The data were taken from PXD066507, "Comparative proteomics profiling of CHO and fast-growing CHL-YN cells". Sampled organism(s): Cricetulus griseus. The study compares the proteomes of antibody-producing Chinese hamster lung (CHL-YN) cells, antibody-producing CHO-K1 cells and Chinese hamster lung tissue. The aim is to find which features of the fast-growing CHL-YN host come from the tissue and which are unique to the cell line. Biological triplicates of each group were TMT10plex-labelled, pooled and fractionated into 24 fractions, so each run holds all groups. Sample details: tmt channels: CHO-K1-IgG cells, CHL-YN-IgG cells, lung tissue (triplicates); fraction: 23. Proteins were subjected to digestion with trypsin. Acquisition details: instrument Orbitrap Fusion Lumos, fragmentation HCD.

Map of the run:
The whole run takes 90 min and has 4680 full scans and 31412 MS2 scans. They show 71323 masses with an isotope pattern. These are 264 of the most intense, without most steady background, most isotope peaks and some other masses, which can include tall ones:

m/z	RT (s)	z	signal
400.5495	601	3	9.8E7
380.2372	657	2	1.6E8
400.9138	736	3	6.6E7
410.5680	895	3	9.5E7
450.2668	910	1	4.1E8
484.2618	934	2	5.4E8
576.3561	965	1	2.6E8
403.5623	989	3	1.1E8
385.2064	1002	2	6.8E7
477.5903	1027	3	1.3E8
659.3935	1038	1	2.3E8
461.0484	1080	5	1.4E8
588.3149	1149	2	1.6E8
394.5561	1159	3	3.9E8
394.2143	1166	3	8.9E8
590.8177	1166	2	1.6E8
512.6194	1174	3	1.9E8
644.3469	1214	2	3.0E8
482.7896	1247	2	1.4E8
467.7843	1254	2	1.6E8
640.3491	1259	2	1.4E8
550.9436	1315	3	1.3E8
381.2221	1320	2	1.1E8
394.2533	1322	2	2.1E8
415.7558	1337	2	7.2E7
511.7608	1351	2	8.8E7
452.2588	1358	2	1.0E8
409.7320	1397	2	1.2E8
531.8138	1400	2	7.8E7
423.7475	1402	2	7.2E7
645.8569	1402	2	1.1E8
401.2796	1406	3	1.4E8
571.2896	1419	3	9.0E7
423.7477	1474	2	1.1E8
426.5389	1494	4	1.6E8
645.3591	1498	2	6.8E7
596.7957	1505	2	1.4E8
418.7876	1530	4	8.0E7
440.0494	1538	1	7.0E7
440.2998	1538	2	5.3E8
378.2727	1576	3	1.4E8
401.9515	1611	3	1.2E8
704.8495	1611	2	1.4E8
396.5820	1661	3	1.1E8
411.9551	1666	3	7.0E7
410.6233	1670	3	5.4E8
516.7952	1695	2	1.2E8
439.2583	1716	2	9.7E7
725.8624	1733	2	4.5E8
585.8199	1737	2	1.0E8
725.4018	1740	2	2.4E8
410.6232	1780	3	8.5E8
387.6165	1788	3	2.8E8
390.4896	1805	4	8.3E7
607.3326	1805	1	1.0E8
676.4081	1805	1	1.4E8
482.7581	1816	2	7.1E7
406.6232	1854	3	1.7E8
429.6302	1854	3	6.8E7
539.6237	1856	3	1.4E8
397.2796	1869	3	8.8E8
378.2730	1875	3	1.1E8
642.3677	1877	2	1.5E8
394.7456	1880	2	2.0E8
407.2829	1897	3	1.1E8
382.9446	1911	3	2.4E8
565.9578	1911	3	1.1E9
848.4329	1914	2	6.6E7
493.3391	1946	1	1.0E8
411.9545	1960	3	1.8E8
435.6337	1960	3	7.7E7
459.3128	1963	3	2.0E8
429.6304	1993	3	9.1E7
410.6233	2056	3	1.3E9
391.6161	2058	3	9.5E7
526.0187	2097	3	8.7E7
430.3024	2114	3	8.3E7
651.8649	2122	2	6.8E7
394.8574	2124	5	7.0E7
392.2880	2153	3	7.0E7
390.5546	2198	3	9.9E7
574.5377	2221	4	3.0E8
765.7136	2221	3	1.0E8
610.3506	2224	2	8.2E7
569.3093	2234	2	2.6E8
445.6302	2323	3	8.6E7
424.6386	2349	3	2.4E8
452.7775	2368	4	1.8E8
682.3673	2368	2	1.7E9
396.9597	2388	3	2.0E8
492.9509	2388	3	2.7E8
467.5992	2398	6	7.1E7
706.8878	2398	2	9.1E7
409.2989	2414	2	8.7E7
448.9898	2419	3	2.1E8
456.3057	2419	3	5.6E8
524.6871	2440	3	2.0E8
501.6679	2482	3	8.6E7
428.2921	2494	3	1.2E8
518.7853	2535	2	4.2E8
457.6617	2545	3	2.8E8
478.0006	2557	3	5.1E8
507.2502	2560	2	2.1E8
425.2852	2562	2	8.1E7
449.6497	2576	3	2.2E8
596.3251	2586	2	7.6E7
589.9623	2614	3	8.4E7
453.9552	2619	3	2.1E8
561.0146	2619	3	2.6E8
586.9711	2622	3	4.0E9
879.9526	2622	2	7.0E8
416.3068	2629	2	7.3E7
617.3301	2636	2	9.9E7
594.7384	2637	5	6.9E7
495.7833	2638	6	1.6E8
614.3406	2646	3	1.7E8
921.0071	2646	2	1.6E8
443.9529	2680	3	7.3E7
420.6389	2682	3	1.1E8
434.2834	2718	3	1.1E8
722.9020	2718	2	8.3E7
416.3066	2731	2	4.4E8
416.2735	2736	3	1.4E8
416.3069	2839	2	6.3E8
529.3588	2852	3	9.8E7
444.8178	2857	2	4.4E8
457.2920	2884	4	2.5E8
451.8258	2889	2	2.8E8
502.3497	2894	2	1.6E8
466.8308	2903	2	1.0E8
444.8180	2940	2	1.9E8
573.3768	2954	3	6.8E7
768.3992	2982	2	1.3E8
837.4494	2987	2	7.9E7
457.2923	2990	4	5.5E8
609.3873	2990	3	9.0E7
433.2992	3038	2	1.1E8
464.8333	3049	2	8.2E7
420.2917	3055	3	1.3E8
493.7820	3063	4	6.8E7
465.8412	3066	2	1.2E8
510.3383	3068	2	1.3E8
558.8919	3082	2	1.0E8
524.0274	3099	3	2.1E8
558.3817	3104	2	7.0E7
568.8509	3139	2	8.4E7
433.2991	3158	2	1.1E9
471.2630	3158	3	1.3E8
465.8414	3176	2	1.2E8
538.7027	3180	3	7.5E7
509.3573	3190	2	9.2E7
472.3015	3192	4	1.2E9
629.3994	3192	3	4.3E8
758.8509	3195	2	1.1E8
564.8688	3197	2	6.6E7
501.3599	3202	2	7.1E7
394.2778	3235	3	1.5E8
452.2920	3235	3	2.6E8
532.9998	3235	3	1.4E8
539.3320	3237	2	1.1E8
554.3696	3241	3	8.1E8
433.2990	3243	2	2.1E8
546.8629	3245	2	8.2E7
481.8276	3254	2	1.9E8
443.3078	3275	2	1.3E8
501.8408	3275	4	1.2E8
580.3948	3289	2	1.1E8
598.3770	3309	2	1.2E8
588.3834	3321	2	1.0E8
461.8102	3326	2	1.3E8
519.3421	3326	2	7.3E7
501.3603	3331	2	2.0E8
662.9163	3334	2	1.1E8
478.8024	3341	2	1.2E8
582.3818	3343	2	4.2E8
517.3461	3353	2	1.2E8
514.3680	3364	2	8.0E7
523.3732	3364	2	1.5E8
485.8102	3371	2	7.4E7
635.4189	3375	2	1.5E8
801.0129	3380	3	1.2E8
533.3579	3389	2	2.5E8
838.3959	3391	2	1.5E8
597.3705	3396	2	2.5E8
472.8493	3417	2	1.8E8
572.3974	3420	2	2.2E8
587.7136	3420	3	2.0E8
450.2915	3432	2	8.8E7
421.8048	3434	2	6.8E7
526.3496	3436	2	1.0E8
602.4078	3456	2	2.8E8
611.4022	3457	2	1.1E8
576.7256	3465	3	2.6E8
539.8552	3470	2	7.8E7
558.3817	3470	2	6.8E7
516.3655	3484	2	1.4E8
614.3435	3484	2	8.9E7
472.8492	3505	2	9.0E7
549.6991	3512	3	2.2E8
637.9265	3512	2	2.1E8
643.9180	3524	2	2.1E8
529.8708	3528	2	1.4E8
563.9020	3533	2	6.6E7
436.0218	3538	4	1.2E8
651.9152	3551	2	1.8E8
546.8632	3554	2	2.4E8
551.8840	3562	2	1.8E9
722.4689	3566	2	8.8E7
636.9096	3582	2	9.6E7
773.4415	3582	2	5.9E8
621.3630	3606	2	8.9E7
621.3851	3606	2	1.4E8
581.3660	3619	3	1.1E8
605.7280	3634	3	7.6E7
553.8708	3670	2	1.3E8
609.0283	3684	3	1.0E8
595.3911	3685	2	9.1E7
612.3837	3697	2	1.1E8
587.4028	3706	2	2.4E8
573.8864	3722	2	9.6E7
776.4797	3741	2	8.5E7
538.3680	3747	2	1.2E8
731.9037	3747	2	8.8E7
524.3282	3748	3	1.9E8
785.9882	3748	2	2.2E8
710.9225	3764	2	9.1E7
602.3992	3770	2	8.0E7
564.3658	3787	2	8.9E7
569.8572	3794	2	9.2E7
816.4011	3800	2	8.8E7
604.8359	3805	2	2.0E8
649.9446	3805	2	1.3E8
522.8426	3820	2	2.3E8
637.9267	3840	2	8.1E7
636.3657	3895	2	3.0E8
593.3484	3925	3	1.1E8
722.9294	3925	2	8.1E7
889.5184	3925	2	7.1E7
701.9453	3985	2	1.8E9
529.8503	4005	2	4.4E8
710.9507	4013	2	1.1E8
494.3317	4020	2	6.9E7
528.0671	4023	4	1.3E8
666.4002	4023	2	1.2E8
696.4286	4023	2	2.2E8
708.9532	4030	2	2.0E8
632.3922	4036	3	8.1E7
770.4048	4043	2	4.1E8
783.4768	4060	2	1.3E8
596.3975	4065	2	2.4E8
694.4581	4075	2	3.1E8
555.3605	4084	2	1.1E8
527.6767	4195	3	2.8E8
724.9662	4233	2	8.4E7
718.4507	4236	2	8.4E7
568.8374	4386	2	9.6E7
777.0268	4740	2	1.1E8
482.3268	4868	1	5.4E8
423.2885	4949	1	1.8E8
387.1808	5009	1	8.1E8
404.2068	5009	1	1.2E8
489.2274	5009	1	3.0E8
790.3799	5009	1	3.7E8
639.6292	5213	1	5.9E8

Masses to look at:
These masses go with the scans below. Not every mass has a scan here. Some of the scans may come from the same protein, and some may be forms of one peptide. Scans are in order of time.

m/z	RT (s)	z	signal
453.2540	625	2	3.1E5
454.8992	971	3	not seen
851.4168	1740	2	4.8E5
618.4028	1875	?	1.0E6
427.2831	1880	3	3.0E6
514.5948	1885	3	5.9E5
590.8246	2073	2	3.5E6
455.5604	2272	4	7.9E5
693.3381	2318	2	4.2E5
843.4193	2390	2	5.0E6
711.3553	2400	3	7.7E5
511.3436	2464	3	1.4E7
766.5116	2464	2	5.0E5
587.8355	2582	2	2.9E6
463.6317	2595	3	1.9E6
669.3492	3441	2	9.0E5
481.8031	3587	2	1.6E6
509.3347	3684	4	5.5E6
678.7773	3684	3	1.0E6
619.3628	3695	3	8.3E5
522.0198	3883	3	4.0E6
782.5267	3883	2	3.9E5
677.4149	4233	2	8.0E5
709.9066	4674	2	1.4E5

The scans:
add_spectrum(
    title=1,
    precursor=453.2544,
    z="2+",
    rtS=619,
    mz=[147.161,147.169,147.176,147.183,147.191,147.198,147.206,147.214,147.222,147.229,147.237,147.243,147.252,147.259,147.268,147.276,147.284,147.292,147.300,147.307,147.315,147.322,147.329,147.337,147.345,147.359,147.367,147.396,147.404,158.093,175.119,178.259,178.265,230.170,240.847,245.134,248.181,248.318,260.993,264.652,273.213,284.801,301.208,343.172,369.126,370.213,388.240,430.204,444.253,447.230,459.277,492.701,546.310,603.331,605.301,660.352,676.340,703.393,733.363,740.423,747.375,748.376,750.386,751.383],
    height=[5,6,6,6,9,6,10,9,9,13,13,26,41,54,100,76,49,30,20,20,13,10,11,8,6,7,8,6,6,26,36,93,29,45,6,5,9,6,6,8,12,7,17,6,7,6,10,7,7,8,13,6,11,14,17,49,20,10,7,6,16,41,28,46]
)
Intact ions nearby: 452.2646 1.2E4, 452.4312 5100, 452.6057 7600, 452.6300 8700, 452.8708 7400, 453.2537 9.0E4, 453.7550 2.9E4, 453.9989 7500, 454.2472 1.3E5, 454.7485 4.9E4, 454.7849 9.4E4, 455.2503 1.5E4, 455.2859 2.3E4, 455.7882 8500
Peptide: (tmt)-ASASGGAR
Probability correct: 90%
From: Zinc finger SWIM domain-containing protein 8 isoform X2 (Zswim8, A0A9J7J604)
Peak labels:
| m/z | ion |
|---|---|
| 158.093 | y1-NH3 |
| 175.119 | y1 |
| 230.170 | whole tag |
| 273.213 | a1 |
| 301.208 | b1 |
| 343.172 | y4-NH3 |
| 388.240 | b2 |
| 430.204 | y5-NH3 |
| 444.253 | parent-H2O²⁺ |
| 447.230 | y5 |
| 459.277 | b3 |
| 546.310 | b4 |
| 603.331 | b5 |
| 605.301 | y7 |
| 660.352 | b6 |

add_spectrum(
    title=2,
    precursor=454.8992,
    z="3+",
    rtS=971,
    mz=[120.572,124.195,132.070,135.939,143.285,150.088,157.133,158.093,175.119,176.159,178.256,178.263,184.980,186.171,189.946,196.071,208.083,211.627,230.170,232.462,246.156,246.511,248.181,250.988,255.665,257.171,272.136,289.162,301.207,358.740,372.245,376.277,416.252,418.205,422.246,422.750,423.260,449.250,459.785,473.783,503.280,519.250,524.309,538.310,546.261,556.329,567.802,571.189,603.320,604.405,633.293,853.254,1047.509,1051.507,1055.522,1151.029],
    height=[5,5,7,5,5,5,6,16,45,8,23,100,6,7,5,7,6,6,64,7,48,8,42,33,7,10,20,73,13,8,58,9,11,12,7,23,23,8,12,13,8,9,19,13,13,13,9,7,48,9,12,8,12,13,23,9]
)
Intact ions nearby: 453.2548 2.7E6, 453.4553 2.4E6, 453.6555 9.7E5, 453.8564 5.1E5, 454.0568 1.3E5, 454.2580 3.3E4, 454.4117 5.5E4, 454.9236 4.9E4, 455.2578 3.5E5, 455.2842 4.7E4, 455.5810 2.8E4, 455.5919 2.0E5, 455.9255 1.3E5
Peptide: (tmt)-AAPSSSSGAGDAR
Probability correct: 95%
From: Lysophosphatidylcholine acyltransferase 1 (LOC103161085, A0A9J7FDL4)
Peak labels:
| m/z | ion |
|---|---|
| 158.093 | y1-NH3 |
| 175.119 | y1 |
| 230.170 | whole tag |
| 246.156 | y2 |
| 301.207 | b1 |
| 372.245 | b2 |
| 418.205 | y4 |
| 546.261 | y6 |
| 556.329 | b4 |
| 633.293 | y7 |

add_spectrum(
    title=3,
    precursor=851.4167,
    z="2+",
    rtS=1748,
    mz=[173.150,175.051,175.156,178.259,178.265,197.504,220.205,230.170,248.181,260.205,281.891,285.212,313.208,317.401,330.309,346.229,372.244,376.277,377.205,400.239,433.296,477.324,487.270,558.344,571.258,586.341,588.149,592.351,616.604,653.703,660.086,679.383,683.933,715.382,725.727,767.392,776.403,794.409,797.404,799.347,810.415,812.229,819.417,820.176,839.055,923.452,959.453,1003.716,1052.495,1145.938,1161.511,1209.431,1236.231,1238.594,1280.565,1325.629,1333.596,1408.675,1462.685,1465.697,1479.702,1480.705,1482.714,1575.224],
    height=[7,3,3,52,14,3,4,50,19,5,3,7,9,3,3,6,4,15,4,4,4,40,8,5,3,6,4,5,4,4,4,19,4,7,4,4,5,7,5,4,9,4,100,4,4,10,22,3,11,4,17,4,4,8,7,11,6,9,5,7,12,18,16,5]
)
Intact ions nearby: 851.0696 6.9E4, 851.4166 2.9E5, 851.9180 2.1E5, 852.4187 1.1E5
Peptide: (tmt)-M(ox)SSVEEDSDTK(tmt)
Probability correct: 99%
From: Scaffold attachment factor B1 isoform X2 (Safb, A0A9J7FZ43)
Peak labels:
| m/z | ion |
|---|---|
| 230.170 | whole tag |
| 376.277 | y1 |
| 377.205 | b1 |
| 400.239 | b2-CH4SO |
| 477.324 | y2 |
| 487.270 | b3-CH4SO |
| 586.341 | b4-CH4SO |
| 592.351 | y3 |
| 679.383 | y4 |
| 715.382 | b5-CH4SO |
| 776.403 | y5-H2O |
| 794.409 | y5 |
| 819.417 | parent-CH4SO²⁺ |
| 923.452 | y6 |
| 959.453 | b7-CH4SO |
| 1052.495 | y7 |
| 1161.511 | b9-CH4SO |
| 1238.594 | y9 |
| 1325.629 | y10 |

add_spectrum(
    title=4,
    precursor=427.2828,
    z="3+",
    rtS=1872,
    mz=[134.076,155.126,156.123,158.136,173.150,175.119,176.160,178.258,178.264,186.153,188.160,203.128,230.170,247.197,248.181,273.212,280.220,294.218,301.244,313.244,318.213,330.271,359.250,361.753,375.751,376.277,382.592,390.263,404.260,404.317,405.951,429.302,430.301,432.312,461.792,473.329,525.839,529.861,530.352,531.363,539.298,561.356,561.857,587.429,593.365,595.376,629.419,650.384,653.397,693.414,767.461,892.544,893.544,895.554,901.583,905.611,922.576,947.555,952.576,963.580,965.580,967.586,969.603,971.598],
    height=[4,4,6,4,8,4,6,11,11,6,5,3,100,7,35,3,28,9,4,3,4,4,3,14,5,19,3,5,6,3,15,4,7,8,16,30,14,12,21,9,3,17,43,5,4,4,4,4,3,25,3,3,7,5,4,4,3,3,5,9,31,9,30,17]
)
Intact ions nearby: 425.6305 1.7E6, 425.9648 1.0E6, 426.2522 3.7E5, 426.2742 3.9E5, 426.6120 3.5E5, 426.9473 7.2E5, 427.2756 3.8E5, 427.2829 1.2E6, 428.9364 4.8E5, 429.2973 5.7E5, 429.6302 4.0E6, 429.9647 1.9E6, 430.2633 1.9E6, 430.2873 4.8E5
Peptide: unassigned

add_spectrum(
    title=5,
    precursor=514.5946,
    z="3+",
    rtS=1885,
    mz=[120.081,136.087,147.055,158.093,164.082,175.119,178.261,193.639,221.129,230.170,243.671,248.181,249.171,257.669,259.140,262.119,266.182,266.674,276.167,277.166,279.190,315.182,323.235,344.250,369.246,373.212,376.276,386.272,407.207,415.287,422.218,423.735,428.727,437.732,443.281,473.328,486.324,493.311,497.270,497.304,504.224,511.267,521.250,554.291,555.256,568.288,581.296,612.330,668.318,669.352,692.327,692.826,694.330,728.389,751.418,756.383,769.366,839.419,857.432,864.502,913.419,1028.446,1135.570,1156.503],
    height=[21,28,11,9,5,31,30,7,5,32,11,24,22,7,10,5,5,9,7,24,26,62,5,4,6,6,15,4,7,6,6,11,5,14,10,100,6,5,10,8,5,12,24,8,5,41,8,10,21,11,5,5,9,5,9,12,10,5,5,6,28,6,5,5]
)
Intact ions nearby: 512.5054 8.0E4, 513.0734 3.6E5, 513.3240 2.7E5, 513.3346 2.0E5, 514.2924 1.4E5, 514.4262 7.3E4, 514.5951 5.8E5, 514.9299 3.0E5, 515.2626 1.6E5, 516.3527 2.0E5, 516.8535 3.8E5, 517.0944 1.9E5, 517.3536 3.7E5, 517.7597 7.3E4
Peptide: (tmt)-RQDGSTFNMTR
Probability correct: 99%
From: Fructose-bisphosphate aldolase (Aldoa, A0A061IB69)
Peak labels:
| m/z | ion |
|---|---|
| 120.081 | immonium F |
| 158.093 | y1-NH3 |
| 175.119 | y1 |
| 193.639 | b1²⁺ |
| 230.170 | whole tag |
| 257.669 | b2²⁺ |
| 259.140 | y2-NH3 |
| 262.119 | internal-FN |
| 276.167 | y2 |
| 315.182 | b3²⁺ |
| 386.272 | b1 |
| 407.207 | y3 |
| 428.727 | b6-H2O²⁺ |
| 437.732 | b6²⁺ |
| 497.304 | b2-NH3 |
| 504.224 | y4-NH3 |
| 511.267 | b7²⁺ |
| 521.250 | y4 |
| 568.288 | b8²⁺ |
| 612.330 | b3-NH3 |
| 668.318 | y5 |
| 669.352 | b4-NH3 |
| 756.383 | b5-NH3 |
| 769.366 | y6 |
| 857.432 | b6-NH3 |
| 913.419 | y8 |
| 1028.446 | y9 |
| 1135.570 | b8 |
| 1156.503 | y10 |

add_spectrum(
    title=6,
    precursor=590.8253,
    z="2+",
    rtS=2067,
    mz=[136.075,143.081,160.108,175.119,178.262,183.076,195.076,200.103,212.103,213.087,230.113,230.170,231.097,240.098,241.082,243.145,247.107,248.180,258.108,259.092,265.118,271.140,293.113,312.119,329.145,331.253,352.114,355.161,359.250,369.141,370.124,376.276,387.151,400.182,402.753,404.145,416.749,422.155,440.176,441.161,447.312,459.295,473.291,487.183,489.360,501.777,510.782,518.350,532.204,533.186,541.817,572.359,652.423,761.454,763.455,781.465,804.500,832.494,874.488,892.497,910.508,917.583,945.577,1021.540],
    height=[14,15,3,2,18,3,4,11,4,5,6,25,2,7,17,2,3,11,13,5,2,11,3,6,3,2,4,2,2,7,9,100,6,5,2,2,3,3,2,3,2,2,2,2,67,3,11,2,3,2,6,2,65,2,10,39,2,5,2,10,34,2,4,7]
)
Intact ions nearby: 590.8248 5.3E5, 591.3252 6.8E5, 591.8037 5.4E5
Peptide: AAQEEYIK(tmt)
Probability correct: 99%
From: Fructose-bisphosphate aldolase (Aldoa, A0A061IB69)
Peak labels:
| m/z | ion |
|---|---|
| 136.075 | immonium Y |
| 143.081 | b2 |
| 200.103 | internal-AQ |
| 230.113 | internal-QE-CO |
| 230.170 | whole tag |
| 231.097 | internal-EE-CO |
| 240.098 | internal-QE-H2O |
| 241.082 | internal-EE-H2O |
| 243.145 | a3 |
| 258.108 | internal-QE |
| 259.092 | internal-EE |
| 265.118 | internal-EY-CO |
| 271.140 | b3 |
| 293.113 | internal-EY |
| 329.145 | internal-AQE |
| 359.250 | y1-NH3 |
| 369.141 | internal-QEE-H2O |
| 376.276 | y1 |
| 387.151 | internal-QEE |
| 400.182 | b4 |
| 404.145 | internal-EEY-H2O |
| 422.155 | internal-EEY |
| 489.360 | y2 |
| 510.782 | y6-H2O²⁺ |
| 652.423 | y3 |
| 763.455 | y4-H2O |
| 781.465 | y4 |
| 892.497 | y5-H2O |
| 910.508 | y5 |
| 1021.540 | y6-NH3 |

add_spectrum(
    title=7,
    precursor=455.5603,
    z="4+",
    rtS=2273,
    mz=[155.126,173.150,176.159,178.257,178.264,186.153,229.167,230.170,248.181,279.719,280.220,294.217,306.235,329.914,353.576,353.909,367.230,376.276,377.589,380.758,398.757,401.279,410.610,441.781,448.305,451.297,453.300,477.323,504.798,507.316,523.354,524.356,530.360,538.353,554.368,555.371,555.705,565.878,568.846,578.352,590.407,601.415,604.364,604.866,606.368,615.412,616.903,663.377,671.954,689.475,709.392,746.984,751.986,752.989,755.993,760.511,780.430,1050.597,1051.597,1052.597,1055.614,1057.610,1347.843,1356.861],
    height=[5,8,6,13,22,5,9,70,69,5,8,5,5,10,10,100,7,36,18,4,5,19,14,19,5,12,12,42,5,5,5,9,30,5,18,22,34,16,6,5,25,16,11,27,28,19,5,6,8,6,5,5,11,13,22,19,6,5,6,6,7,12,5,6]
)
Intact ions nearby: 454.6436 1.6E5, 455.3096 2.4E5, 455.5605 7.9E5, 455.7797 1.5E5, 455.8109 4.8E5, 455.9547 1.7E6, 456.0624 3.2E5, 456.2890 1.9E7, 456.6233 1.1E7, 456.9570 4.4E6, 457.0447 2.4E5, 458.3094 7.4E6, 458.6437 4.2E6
Peptide: (tmt)-K(tmt)K(tmt)DAVLTK(tmt)
Probability correct: 99%
From: E3 ubiquitin protein ligase (Rnf40, G3I9T8)
Peak labels:
| m/z | ion |
|---|---|
| 230.170 | whole tag |
| 294.217 | b1²⁺ |
| 353.909 | b3³⁺ |
| 376.276 | y1 |
| 377.589 | b4³⁺ |
| 380.758 | y5²⁺ |
| 410.610 | b5³⁺ |
| 448.305 | b6³⁺ |
| 477.323 | y2 |
| 530.360 | b3²⁺ |
| 565.878 | b4²⁺ |
| 590.407 | y3 |
| 615.412 | b5²⁺ |
| 616.903 | y7²⁺ |
| 671.954 | b6²⁺ |
| 689.475 | y4 |
| 760.511 | y5 |

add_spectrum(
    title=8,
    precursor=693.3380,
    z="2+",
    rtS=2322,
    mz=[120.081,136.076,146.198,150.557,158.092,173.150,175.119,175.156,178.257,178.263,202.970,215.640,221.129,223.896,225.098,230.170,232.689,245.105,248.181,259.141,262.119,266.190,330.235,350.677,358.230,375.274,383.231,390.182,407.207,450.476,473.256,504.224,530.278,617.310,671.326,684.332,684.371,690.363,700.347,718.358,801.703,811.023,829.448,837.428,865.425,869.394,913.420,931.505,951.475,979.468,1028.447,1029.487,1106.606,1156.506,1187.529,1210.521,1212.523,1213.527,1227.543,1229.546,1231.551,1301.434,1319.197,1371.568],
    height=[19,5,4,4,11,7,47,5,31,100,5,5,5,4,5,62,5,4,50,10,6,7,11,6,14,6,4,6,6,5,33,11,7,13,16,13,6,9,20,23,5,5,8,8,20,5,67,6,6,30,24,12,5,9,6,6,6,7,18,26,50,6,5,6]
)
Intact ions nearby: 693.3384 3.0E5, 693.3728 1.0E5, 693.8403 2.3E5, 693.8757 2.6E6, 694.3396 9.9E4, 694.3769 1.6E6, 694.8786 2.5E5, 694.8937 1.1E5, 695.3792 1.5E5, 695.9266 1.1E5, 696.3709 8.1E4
Relative to scan 5, the neutral mass is about 156.10 Da lighter. The peaks in common include scan 5's y1, y3, y8 and y9. Moved by the same mass: scan 5's b8 to 979.468 (b7 here).
Peptide: (tmt)-QDGSTFNMTR
Probability correct: 99%
From: Fructose-bisphosphate aldolase (Aldoa, A0A061IB69)
Peak labels:
| m/z | ion |
|---|---|
| 120.081 | immonium F |
| 158.092 | y1-NH3 |
| 175.119 | y1 |
| 230.170 | whole tag |
| 259.141 | y2-NH3 |
| 262.119 | internal-FN |
| 330.235 | a1 |
| 358.230 | b1 |
| 390.182 | y3-NH3 |
| 407.207 | y3 |
| 473.256 | b2 |
| 504.224 | y4-NH3 |
| 530.278 | b3 |
| 617.310 | b4 |
| 684.332 | parent-H2O²⁺ |
| 690.363 | a5 |
| 700.347 | b5-H2O |
| 718.358 | b5 |
| 837.428 | a6 |
| 865.425 | b6 |
| 913.420 | y8 |
| 951.475 | a7 |
| 979.468 | b7 |
| 1028.447 | y9 |

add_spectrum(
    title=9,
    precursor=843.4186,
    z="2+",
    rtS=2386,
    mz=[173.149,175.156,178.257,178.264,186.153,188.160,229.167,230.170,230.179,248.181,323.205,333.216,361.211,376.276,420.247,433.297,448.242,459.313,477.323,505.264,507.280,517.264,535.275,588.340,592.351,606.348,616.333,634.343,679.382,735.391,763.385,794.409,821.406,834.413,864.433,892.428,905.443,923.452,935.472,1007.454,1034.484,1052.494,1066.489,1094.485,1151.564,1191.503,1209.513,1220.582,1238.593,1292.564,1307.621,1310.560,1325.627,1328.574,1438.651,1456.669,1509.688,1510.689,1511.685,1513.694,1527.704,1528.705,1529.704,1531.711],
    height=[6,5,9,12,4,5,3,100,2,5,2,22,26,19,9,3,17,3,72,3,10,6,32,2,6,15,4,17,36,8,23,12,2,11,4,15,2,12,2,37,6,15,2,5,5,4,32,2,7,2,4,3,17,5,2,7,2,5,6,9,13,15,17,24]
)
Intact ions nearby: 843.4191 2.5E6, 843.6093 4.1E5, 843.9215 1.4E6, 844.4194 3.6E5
Compared with scan 3, this peptide measures about 16.00 Da lighter. The peaks in common include that scan's y2, y3, y4, y5, y6, y7, y9 and y10. Moved by the same mass: scan 3's b1 to 361.211.
Peptide: (tmt)-MSSVEEDSDTK(tmt)
Probability correct: 99%
From: Scaffold attachment factor B1 isoform X2 (Safb, A0A9J7FZ43)
Peak labels:
| m/z | ion |
|---|---|
| 230.170 | whole tag |
| 333.216 | a1 |
| 361.211 | b1 |
| 376.276 | y1 |
| 420.247 | a2 |
| 448.242 | b2 |
| 459.313 | y2-H2O |
| 477.323 | y2 |
| 507.280 | a3 |
| 517.264 | b3-H2O |
| 535.275 | b3 |
| 592.351 | y3 |
| 606.348 | a4 |
| 616.333 | b4-H2O |
| 634.343 | b4 |
| 679.382 | y4 |
| 735.391 | a5 |
| 763.385 | b5 |
| 794.409 | y5 |
| 834.413 | parent-H2O²⁺ |
| 864.433 | a6 |
| 892.428 | b6 |
| 905.443 | y6-H2O |
| 923.452 | y6 |
| 1007.454 | b7 |
| 1034.484 | y7-H2O |
| 1052.494 | y7 |
| 1066.489 | a8 |
| 1094.485 | b8 |
| 1151.564 | y8 |
| 1191.503 | b9-H2O |
| 1209.513 | b9 |
| 1220.582 | y9-H2O |
| 1238.593 | y9 |
| 1307.621 | y10-H2O |
| 1310.560 | b10 |
| 1325.627 | y10 |

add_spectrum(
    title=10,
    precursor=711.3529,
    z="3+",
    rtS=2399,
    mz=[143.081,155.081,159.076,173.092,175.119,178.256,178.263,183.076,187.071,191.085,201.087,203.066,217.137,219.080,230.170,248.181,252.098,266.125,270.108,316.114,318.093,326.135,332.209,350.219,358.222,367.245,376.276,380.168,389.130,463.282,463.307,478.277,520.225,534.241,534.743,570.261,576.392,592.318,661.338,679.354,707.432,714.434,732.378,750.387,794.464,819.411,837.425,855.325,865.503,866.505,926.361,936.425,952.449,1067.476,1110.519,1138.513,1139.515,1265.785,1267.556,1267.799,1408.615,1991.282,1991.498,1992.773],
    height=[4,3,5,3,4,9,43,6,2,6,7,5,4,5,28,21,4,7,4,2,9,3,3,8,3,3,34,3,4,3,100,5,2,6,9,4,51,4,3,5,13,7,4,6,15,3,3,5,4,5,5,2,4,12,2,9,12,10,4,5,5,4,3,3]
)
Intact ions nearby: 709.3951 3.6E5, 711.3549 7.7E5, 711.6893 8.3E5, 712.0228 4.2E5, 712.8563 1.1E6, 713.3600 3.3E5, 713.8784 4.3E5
Peptide: LVHQNSASDDAEASMISK(tmt)
Probability correct: 99%
From: Cullin-1 (Cul1, G3GXG0)
Peak labels:
| m/z | ion |
|---|---|
| 159.076 | internal-SA |
| 173.092 | internal-AE-CO |
| 183.076 | internal-AE-H2O |
| 187.071 | internal-DA |
| 191.085 | internal-SM-CO |
| 201.087 | internal-AE |
| 203.066 | internal-SD |
| 219.080 | internal-SM |
| 230.170 | whole tag |
| 266.125 | internal-HQ |
| 316.114 | internal-DAE |
| 318.093 | internal-SDD |
| 332.209 | b3-H2O |
| 350.219 | b3 |
| 376.276 | y1 |
| 380.168 | internal-HQN |
| 389.130 | internal-ASDD |
| 463.307 | y2 |
| 478.277 | b4 |
| 534.241 | b10²⁺ |
| 576.392 | y3 |
| 592.318 | b5 |
| 661.338 | b6-H2O |
| 679.354 | b6 |
| 707.432 | y4 |
| 732.378 | b7-H2O |
| 750.387 | b7 |
| 794.464 | y5 |
| 819.411 | b8-H2O |
| 837.425 | b8 |
| 865.503 | y6 |
| 952.449 | b9 |
| 1067.476 | b10 |
| 1110.519 | a11 |
| 1138.513 | b11 |
| 1139.515 | b11 isotope |
| 1267.556 | b12 |

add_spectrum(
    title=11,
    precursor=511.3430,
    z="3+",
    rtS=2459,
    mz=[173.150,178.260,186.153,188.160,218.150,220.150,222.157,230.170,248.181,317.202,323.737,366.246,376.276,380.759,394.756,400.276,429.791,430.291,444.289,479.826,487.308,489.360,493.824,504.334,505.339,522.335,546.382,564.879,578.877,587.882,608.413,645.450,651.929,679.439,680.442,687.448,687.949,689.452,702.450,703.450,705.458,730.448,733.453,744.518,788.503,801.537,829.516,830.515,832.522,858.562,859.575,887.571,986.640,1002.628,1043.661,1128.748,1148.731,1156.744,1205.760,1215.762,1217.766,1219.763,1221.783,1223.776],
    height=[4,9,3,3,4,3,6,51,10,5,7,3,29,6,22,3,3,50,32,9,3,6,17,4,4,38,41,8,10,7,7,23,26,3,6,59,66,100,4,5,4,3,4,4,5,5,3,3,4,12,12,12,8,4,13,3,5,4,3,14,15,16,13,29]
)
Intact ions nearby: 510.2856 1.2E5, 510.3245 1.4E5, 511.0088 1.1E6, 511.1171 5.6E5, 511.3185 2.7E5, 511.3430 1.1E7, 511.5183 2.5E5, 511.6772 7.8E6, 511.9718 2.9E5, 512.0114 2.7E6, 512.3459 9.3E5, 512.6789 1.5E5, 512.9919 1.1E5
Peptide: (tmt)-SK(tmt)GGVVGIK(tmt)
Probability correct: 99%
From: Fructose-bisphosphate aldolase (Aldoa, A0A061IB69)
Peak labels:
| m/z | ion |
|---|---|
| 230.170 | whole tag |
| 317.202 | b1 |
| 366.246 | b3²⁺ |
| 376.276 | y1 |
| 394.756 | b4²⁺ |
| 444.289 | b5²⁺ |
| 489.360 | y2 |
| 493.824 | b6²⁺ |
| 505.339 | parent-H2O³⁺ |
| 522.335 | b7²⁺ |
| 546.382 | y3 |
| 578.877 | b8²⁺ |
| 608.413 | y8²⁺ |
| 645.450 | y4 |
| 744.518 | y5 |
| 788.503 | b4 |
| 801.537 | y6 |
| 858.562 | y7 |
| 859.575 | a5 |
| 887.571 | b5 |
| 986.640 | b6 |
| 1043.661 | b7 |
| 1128.748 | a8 |
| 1156.744 | b8 |

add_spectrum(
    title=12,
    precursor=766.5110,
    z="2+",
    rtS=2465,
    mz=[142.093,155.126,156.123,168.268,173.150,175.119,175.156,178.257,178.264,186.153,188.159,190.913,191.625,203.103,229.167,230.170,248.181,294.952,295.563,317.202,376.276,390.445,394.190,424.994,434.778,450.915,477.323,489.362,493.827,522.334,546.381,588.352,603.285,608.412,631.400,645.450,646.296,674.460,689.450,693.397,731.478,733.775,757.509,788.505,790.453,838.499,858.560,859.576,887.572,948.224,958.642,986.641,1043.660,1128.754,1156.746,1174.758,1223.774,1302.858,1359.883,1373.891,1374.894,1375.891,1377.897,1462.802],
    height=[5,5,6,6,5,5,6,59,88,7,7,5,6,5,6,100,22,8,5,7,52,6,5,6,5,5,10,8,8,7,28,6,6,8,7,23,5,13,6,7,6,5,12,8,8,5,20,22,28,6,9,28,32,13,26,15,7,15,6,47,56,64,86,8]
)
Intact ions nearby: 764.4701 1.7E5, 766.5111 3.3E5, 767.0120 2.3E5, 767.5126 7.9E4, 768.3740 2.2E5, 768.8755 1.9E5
The same neutral mass as scan 11, at another charge and at about the same time. Shared peaks include scan 11's b7²⁺, b8, y1, y2, y3, y4, y7 and y8²⁺.
Peptide: (tmt)-SK(tmt)GGVVGIK(tmt)
Probability correct: 99%
From: Fructose-bisphosphate aldolase (Aldoa, A0A061IB69)
Peak labels:
| m/z | ion |
|---|---|
| 230.170 | whole tag |
| 317.202 | b1 |
| 376.276 | y1 |
| 489.362 | y2 |
| 493.827 | b6²⁺ |
| 522.334 | b7²⁺ |
| 546.381 | y3 |
| 608.412 | y8²⁺ |
| 645.450 | y4 |
| 674.460 | b2 |
| 731.478 | b3 |
| 757.509 | parent-H2O²⁺ |
| 788.505 | b4 |
| 858.560 | y7 |
| 859.576 | a5 |
| 887.572 | b5 |
| 958.642 | a6 |
| 986.641 | b6 |
| 1043.660 | b7 |
| 1128.754 | a8 |
| 1156.746 | b8 |

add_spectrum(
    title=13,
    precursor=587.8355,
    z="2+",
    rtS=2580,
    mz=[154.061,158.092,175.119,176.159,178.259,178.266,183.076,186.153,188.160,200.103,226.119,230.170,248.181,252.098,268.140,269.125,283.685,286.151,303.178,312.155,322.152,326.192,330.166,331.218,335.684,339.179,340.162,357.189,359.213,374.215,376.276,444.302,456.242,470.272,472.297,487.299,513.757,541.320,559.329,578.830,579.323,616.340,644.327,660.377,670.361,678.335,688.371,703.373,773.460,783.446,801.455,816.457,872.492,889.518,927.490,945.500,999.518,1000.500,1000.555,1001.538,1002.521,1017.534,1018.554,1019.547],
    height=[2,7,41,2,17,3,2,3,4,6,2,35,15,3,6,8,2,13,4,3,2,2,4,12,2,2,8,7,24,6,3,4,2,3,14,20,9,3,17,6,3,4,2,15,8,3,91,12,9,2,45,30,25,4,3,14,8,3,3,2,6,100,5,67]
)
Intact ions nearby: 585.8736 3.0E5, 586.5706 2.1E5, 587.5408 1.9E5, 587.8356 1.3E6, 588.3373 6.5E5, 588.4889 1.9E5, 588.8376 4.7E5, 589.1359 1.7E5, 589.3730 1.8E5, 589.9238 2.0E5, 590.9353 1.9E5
Peptide: (tmt)-ELSEIAQR
Probability correct: 99%
From: a variant or close relative of Fructose-bisphosphate aldolase (Aldoa, A0A061IB69)
Peak labels:
| m/z | ion |
|---|---|
| 158.092 | y1-NH3 |
| 175.119 | y1 |
| 200.103 | internal-AQ |
| 230.170 | whole tag |
| 286.151 | y2-NH3 |
| 303.178 | y2 |
| 312.155 | internal-LSE-H2O |
| 330.166 | internal-LSE |
| 331.218 | a1 |
| 357.189 | y3-NH3 |
| 359.213 | b1 |
| 374.215 | y3 |
| 444.302 | a2 |
| 470.272 | y4-NH3 |
| 472.297 | b2 |
| 487.299 | y4 |
| 541.320 | b3-H2O |
| 559.329 | b3 |
| 578.830 | parent-H2O²⁺ |
| 579.323 | parent-NH3²⁺ |
| 616.340 | y5 |
| 660.377 | a4 |
| 670.361 | b4-H2O |
| 688.371 | b4 |
| 703.373 | y6 |
| 773.460 | a5 |
| 783.446 | b5-H2O |
| 801.455 | b5 |
| 816.457 | y7 |
| 872.492 | b6 |
| 1000.555 | b7 |

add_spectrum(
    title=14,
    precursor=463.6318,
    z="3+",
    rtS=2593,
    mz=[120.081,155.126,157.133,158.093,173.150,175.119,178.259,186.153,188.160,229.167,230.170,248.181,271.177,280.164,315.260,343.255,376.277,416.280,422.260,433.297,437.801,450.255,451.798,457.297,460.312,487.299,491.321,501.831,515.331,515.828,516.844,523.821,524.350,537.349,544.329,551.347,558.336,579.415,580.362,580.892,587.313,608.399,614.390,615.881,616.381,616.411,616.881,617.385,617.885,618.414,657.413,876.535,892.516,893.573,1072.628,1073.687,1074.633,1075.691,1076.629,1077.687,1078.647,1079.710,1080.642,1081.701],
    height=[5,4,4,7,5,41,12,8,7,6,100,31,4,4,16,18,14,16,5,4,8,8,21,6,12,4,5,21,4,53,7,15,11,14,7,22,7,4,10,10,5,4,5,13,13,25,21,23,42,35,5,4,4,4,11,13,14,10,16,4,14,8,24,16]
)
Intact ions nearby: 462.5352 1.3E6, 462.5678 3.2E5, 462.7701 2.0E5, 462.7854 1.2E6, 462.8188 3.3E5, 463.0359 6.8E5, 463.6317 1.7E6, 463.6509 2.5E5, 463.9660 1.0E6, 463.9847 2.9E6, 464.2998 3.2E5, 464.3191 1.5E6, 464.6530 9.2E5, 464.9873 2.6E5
Peptide: (tmt)-IMK(tmt)AQALR
Probability correct: 99%
From: Heat shock protein 90 alpha (cytosolic), class B member 1 (LOC100754792, A0A8C2MUK8)
Peak labels:
| m/z | ion |
|---|---|
| 158.093 | y1-NH3 |
| 175.119 | y1 |
| 230.170 | whole tag |
| 271.177 | y2-NH3 |
| 315.260 | a1 |
| 343.255 | b1 |
| 416.280 | b3²⁺ |
| 451.798 | b4²⁺ |
| 487.299 | y4 |
| 515.828 | b5²⁺ |
| 523.821 | y7²⁺ |
| 551.347 | b6²⁺ |
| 558.336 | y5 |

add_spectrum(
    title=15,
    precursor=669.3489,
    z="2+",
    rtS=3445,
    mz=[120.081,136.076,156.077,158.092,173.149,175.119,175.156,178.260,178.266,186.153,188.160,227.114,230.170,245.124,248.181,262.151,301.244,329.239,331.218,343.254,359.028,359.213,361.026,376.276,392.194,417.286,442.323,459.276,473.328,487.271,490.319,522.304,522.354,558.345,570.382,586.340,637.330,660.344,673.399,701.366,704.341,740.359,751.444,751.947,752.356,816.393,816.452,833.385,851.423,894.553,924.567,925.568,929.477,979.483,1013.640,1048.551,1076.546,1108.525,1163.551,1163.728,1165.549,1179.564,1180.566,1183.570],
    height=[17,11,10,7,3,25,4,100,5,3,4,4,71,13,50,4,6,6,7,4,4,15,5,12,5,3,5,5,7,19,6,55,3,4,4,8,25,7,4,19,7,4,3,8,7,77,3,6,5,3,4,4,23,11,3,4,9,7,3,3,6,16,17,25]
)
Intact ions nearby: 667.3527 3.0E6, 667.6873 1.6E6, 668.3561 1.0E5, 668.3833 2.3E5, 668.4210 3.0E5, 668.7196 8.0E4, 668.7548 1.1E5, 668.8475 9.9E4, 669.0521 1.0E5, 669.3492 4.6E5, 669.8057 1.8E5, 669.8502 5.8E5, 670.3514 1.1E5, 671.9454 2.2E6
Peptide: (tmt)-EQVN(deam)DLFSR
Probability correct: 99%
From: General transcription factor II-I (Gtf2i, A0A9J7JN83)
Peak labels:
| m/z | ion |
|---|---|
| 120.081 | immonium F |
| 158.092 | y1-NH3 |
| 175.119 | y1 |
| 230.170 | whole tag |
| 245.124 | y2-NH3 |
| 262.151 | y2 |
| 331.218 | a1 |
| 359.213 | b1 |
| 392.194 | y3-NH3 |
| 459.276 | a2 |
| 487.271 | b2 |
| 522.304 | y4 |
| 558.345 | a3 |
| 586.340 | b3 |
| 637.330 | y5 |
| 660.344 | parent-H2O²⁺ |
| 701.366 | b4 |
| 752.356 | y6 |
| 816.393 | b5 |
| 851.423 | y7 |
| 929.477 | b6 |
| 979.483 | y8 |
| 1048.551 | a7 |
| 1076.546 | b7 |

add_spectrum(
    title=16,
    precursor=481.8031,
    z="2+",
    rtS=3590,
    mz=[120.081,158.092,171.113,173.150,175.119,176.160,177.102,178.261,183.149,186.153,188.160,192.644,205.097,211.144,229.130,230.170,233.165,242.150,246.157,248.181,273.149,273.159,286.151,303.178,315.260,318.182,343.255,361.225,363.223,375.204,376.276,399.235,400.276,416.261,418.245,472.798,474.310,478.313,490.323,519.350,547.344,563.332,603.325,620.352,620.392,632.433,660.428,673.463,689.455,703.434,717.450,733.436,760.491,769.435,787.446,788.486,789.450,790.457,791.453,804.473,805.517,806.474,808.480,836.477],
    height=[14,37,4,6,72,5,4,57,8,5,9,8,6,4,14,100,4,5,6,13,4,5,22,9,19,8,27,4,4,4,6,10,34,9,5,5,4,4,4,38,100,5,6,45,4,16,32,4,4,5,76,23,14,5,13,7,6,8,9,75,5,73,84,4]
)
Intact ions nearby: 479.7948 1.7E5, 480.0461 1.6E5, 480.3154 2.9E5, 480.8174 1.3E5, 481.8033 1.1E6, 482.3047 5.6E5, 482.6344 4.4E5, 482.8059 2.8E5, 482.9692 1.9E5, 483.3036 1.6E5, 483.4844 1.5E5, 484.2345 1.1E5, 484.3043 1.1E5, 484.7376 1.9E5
Peptide: (tmt)-LGFLGAR
Probability correct: 99%
From: NmrA-like family domain-containing protein 1 (A0A8C2QGV8)
Peak labels:
| m/z | ion |
|---|---|
| 120.081 | immonium F |
| 158.092 | y1-NH3 |
| 171.113 | internal-LG |
| 175.119 | y1 |
| 177.102 | internal-GF-CO |
| 205.097 | internal-GF |
| 229.130 | y2-NH3 |
| 230.170 | whole tag |
| 242.150 | internal-LGA |
| 246.157 | y2 |
| 286.151 | y3-NH3 |
| 303.178 | y3 |
| 315.260 | a1 |
| 318.182 | internal-GFL |
| 343.255 | b1 |
| 375.204 | internal-GFLG |
| 399.235 | y4-NH3 |
| 400.276 | b2 |
| 416.261 | y4 |
| 472.798 | parent-H2O²⁺ |
| 519.350 | a3 |
| 547.344 | b3 |
| 563.332 | y5 |
| 603.325 | y6-NH3 |
| 620.352 | y6 |
| 632.433 | a4 |
| 660.428 | b4 |
| 689.455 | a5 |
| 717.450 | b5 |
| 760.491 | a6 |
| 788.486 | b6 |

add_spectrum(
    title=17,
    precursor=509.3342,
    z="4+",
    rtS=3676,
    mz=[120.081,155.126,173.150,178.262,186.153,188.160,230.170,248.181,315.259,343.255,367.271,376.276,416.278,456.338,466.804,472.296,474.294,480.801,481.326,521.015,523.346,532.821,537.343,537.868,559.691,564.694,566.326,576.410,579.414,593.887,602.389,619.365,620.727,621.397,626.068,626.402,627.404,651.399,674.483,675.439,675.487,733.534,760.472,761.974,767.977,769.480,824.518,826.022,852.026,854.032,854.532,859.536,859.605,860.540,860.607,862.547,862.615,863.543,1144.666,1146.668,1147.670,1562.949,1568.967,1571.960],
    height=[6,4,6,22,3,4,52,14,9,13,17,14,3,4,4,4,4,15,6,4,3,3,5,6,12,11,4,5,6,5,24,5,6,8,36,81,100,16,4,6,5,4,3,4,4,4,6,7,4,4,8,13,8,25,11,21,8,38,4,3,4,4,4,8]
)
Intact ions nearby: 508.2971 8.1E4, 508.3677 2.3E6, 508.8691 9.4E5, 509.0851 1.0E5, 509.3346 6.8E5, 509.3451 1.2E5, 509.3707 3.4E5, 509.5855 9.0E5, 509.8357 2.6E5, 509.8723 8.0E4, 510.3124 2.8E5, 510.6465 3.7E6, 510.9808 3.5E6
Peptide: (tmt)-LMK(tmt)EILDK(tmt)K(tmt)
Probability correct: 99%
From: Heat shock protein 90 alpha (cytosolic), class B member 1 (LOC100754792, A0A8C2MUK8)
Peak labels:
| m/z | ion |
|---|---|
| 230.170 | whole tag |
| 315.259 | a1 |
| 343.255 | b1 |
| 367.271 | y2²⁺ |
| 376.276 | y1 |
| 416.278 | b3²⁺ |
| 474.294 | b2 |
| 480.801 | b4²⁺ |
| 481.326 | y4²⁺ |
| 521.015 | y7³⁺ |
| 537.343 | b5²⁺ |
| 537.868 | y5²⁺ |
| 564.694 | y8³⁺ |
| 593.887 | b6²⁺ |
| 602.389 | y6²⁺ |
| 651.399 | b7²⁺ |
| 733.534 | y2 |

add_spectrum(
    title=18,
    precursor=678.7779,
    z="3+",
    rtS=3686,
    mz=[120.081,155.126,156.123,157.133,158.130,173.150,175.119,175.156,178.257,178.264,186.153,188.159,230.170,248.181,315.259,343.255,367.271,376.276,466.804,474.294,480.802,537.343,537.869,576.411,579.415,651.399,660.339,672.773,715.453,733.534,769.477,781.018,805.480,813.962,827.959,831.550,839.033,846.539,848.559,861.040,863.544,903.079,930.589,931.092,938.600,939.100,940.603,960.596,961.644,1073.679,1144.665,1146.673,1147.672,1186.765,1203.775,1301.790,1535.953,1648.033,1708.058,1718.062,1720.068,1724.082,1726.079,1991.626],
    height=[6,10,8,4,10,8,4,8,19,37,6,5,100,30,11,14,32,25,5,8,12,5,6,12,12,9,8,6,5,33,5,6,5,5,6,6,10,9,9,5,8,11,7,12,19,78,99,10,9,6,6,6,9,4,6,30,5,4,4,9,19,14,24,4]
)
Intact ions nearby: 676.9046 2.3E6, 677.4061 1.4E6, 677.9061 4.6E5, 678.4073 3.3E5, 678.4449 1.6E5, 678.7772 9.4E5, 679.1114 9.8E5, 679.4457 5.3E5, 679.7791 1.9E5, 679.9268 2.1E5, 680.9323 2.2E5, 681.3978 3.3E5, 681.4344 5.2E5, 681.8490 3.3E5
Same neutral mass as scan 17, at another charge and at about the same time. Recurring here: that scan's b2, b4²⁺, b5²⁺, b7²⁺, y1, y2, y2²⁺ and y5²⁺.
Peptide: (tmt)-LMK(tmt)EILDK(tmt)K(tmt)
Probability correct: 99%
From: Heat shock protein 90 alpha (cytosolic), class B member 1 (LOC100754792, A0A8C2MUK8)
Peak labels:
| m/z | ion |
|---|---|
| 230.170 | whole tag |
| 315.259 | a1 |
| 343.255 | b1 |
| 367.271 | y2²⁺ |
| 376.276 | y1 |
| 474.294 | b2 |
| 480.802 | b4²⁺ |
| 537.343 | b5²⁺ |
| 537.869 | y5²⁺ |
| 651.399 | b7²⁺ |
| 672.773 | parent-H2O³⁺ |
| 733.534 | y2 |
| 781.018 | y7²⁺ |
| 831.550 | b3 |
| 846.539 | y8²⁺ |
| 848.559 | y3 |
| 960.596 | b4 |
| 961.644 | y4 |
| 1073.679 | b5 |
| 1186.765 | b6 |
| 1203.775 | y6 |
| 1301.790 | b7 |

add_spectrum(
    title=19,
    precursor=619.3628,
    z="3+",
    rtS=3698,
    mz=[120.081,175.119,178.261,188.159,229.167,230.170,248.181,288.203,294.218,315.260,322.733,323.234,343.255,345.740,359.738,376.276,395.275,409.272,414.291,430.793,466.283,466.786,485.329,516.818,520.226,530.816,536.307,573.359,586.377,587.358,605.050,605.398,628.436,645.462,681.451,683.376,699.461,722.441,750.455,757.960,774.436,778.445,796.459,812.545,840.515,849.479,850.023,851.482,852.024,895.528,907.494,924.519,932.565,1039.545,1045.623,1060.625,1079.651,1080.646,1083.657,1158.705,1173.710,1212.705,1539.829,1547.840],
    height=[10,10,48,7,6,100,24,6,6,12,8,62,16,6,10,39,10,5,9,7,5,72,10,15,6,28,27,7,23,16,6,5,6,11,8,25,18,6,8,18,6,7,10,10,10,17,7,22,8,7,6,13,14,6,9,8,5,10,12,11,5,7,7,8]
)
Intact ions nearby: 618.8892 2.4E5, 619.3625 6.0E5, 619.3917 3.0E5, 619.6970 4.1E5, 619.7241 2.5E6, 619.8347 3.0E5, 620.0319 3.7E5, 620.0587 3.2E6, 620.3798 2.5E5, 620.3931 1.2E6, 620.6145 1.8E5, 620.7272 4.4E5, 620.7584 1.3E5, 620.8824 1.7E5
Peptide: (tmt)-K(tmt)MVDQLFC(cam)K(tmt)
Probability correct: 99%
From: General transcription factor II-I (Gtf2i, A0A9J7JN83)
Peak labels:
| m/z | ion |
|---|---|
| 120.081 | immonium F |
| 230.170 | whole tag |
| 294.218 | b1²⁺ |
| 359.738 | b2²⁺ |
| 376.276 | y1 |
| 409.272 | b3²⁺ |
| 466.786 | b4²⁺ |
| 530.816 | b5²⁺ |
| 536.307 | y2 |
| 587.358 | b6²⁺ |
| 683.376 | y3 |
| 778.445 | y4-H2O |
| 796.459 | y4 |
| 907.494 | y5-NH3 |
| 924.519 | y5 |
| 932.565 | b4 |
| 1039.545 | y6 |
| 1060.625 | b5 |
| 1173.710 | b6 |
Probable co-eluting peptide: (tmt)-IAATILTSPDLRK(tmt)/3 at m/z 619.72, with b2 414.291, b3 485.329, b4 586.377, y3 645.462, b5 699.461, b6 812.545, y7 1045.623, y8 1158.705, b10 1212.705

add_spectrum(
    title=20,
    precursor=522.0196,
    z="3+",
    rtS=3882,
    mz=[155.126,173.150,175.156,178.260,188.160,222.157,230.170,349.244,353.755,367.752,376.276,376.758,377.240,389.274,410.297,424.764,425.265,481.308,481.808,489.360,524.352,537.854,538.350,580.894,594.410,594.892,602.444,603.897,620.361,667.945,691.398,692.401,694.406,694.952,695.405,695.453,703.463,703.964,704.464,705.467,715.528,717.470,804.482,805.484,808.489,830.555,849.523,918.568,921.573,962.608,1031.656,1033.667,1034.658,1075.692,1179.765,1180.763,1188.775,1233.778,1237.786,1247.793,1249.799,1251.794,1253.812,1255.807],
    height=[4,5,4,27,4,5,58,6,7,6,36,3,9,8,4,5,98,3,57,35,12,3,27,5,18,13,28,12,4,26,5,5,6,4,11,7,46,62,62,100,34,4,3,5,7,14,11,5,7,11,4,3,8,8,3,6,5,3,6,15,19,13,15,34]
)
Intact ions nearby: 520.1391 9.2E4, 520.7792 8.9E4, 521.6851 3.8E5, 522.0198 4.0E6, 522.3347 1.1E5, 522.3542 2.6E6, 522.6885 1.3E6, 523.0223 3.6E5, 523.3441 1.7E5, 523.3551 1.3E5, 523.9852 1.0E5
Peptide: (tmt)-FK(tmt)DLLLK(tmt)
Probability correct: 99%
From: Rac GTPase-activating protein 1 (Racgap1, G3HX62)
Peak labels:
| m/z | ion |
|---|---|
| 230.170 | whole tag |
| 349.244 | a1 |
| 367.752 | b2²⁺ |
| 376.276 | y1 |
| 377.240 | b1 |
| 425.265 | b3²⁺ |
| 481.808 | b4²⁺ |
| 489.360 | y2 |
| 538.350 | b5²⁺ |
| 594.410 | y6²⁺ |
| 594.892 | b6²⁺ |
| 602.444 | y3 |
| 715.528 | y4 |
| 717.470 | b2-NH3 |
| 830.555 | y5 |
| 849.523 | b3 |
| 962.608 | b4 |
| 1075.692 | b5 |
| 1188.775 | b6 |

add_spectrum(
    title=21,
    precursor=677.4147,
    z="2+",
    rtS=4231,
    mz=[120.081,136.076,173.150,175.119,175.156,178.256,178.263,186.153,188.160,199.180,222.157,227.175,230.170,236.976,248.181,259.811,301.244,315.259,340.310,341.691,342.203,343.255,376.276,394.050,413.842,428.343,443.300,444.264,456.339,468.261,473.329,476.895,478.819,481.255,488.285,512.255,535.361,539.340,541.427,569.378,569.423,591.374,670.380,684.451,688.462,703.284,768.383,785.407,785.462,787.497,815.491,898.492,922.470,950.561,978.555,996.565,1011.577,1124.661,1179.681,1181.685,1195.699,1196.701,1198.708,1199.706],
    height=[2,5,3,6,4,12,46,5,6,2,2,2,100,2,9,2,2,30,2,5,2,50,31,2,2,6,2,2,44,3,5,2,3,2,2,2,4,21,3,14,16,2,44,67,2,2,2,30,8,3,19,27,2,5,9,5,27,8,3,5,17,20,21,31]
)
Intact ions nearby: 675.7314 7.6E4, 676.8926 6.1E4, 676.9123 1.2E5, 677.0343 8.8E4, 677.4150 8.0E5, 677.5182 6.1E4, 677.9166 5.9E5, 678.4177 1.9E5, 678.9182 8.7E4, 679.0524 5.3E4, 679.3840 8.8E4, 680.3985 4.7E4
Peptide: (tmt)-LLLDMYK(tmt)
Probability correct: 99%
From: E3 ubiquitin protein ligase (Rnf40, G3I9T8)
Peak labels:
| m/z | ion |
|---|---|
| 136.076 | immonium Y |
| 199.180 | internal-LL-CO |
| 227.175 | internal-LL |
| 230.170 | whole tag |
| 315.259 | a1 |
| 342.203 | internal-LLD |
| 343.255 | b1 |
| 376.276 | y1 |
| 428.343 | a2 |
| 456.339 | b2 |
| 539.340 | y2 |
| 541.427 | a3 |
| 569.423 | b3 |
| 670.380 | y3 |
| 684.451 | b4 |
| 768.383 | y4-NH3 |
| 785.407 | y4 |
| 787.497 | a5 |
| 815.491 | b5 |
| 898.492 | y5 |
| 950.561 | a6 |
| 978.555 | b6 |
| 1011.577 | y6 |

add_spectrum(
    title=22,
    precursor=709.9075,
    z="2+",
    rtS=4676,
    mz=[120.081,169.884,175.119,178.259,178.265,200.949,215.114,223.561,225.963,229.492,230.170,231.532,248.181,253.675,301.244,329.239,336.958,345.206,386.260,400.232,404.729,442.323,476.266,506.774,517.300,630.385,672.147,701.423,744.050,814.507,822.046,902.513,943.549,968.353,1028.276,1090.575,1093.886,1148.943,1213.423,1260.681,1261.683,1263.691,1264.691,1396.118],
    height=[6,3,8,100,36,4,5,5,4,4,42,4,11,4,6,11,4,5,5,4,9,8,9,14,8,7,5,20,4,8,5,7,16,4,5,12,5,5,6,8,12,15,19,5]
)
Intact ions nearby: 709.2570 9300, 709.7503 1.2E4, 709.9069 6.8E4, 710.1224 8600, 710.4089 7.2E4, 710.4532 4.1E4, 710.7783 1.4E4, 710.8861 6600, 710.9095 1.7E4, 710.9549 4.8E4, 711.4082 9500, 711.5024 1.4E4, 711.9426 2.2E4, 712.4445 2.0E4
Peptide: (tmt)-VGMLALEMLGR
Probability correct: 99%
From: Zinc finger SWIM domain-containing protein 8 isoform X2 (Zswim8, A0A9J7J604)
Peak labels:
| m/z | ion |
|---|---|
| 175.119 | y1 |
| 215.114 | y2-NH3 |
| 230.170 | whole tag |
| 301.244 | a1 |
| 329.239 | b1 |
| 386.260 | b2 |
| 476.266 | y4 |
| 517.300 | b3 |
| 630.385 | b4 |
| 701.423 | b5 |
| 814.507 | b6 |
| 902.513 | y8 |
| 943.549 | b7 |
| 1090.575 | y10 |

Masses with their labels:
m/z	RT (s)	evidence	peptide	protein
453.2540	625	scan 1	(tmt)-ASASGGAR	Zswim8
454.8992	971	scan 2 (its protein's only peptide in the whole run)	(tmt)-AAPSSSSGAGDAR	Lysophosphatidylcholine acyltransferase 1 (A0A9J7FDL4) (rests on one peptide)
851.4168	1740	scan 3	(tmt)-M(ox)SSVEEDSDTK(tmt)	Safb
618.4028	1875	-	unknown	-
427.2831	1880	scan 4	unknown	-
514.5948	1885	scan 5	(tmt)-RQDGSTFNMTR	Aldoa
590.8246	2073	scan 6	AAQEEYIK(tmt)	Aldoa
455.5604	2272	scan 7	(tmt)-K(tmt)K(tmt)DAVLTK(tmt)	Rnf40
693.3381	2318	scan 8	(tmt)-QDGSTFNMTR	Aldoa
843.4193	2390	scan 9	(tmt)-MSSVEEDSDTK(tmt)	Safb
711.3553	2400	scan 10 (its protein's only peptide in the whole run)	LVHQNSASDDAEASMISK(tmt)	Cul1 (rests on one peptide)
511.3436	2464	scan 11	(tmt)-SK(tmt)GGVVGIK(tmt)	Aldoa
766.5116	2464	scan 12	(tmt)-SK(tmt)GGVVGIK(tmt)	Aldoa
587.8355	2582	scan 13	(tmt)-ELSEIAQR	a variant or close relative of Aldoa
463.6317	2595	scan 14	(tmt)-IMK(tmt)AQALR	Heat shock protein 90 alpha (cytosolic), class B member 1 (A0A8C2MUK8)
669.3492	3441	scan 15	(tmt)-EQVN(deam)DLFSR	Gtf2i
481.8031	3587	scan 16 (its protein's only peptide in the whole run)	(tmt)-LGFLGAR	NmrA-like family domain-containing protein 1 (A0A8C2QGV8) (rests on one peptide)
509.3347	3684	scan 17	(tmt)-LMK(tmt)EILDK(tmt)K(tmt)	Heat shock protein 90 alpha (cytosolic), class B member 1 (A0A8C2MUK8)
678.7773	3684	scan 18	(tmt)-LMK(tmt)EILDK(tmt)K(tmt)	Heat shock protein 90 alpha (cytosolic), class B member 1 (A0A8C2MUK8)
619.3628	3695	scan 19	(tmt)-K(tmt)MVDQLFC(cam)K(tmt)	Gtf2i
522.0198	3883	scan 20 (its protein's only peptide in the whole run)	(tmt)-FK(tmt)DLLLK(tmt)	Racgap1 (rests on one peptide)
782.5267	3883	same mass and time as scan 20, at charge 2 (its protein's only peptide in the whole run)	(tmt)-FK(tmt)DLLLK(tmt)	Racgap1 (rests on one peptide)
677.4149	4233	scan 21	(tmt)-LLLDMYK(tmt)	Rnf40
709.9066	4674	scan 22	(tmt)-VGMLALEMLGR	Zswim8

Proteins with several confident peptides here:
- Scans 1 and 22: 2 peptides of Zinc finger SWIM domain-containing protein 8 isoform X2 (Zswim8, A0A9J7J604). These scans cover residues 1203-1210 and 1673-1683 of its 1903 residues.
- Scans 5, 6, 8, 11, 12 and 13: 5 peptides of Fructose-bisphosphate aldolase (Aldoa, A0A061IB69) or of its close relatives.
- Scans 7 and 21: 2 peptides of E3 ubiquitin protein ligase (Rnf40, G3I9T8). These scans cover residues 671-677 and 955-962 of its 1001 residues.
- Scans 14, 17 and 18: 2 peptides of Heat shock protein 90 alpha (cytosolic), class B member 1 (LOC100754792, A0A8C2MUK8). These scans cover residues 566-574 and 605-612 of its 724 residues.
- Scans 15 and 19: 2 peptides of General transcription factor II-I (Gtf2i, A0A9J7JN83). These scans cover residues 469-477 and 871-879 of its 999 residues.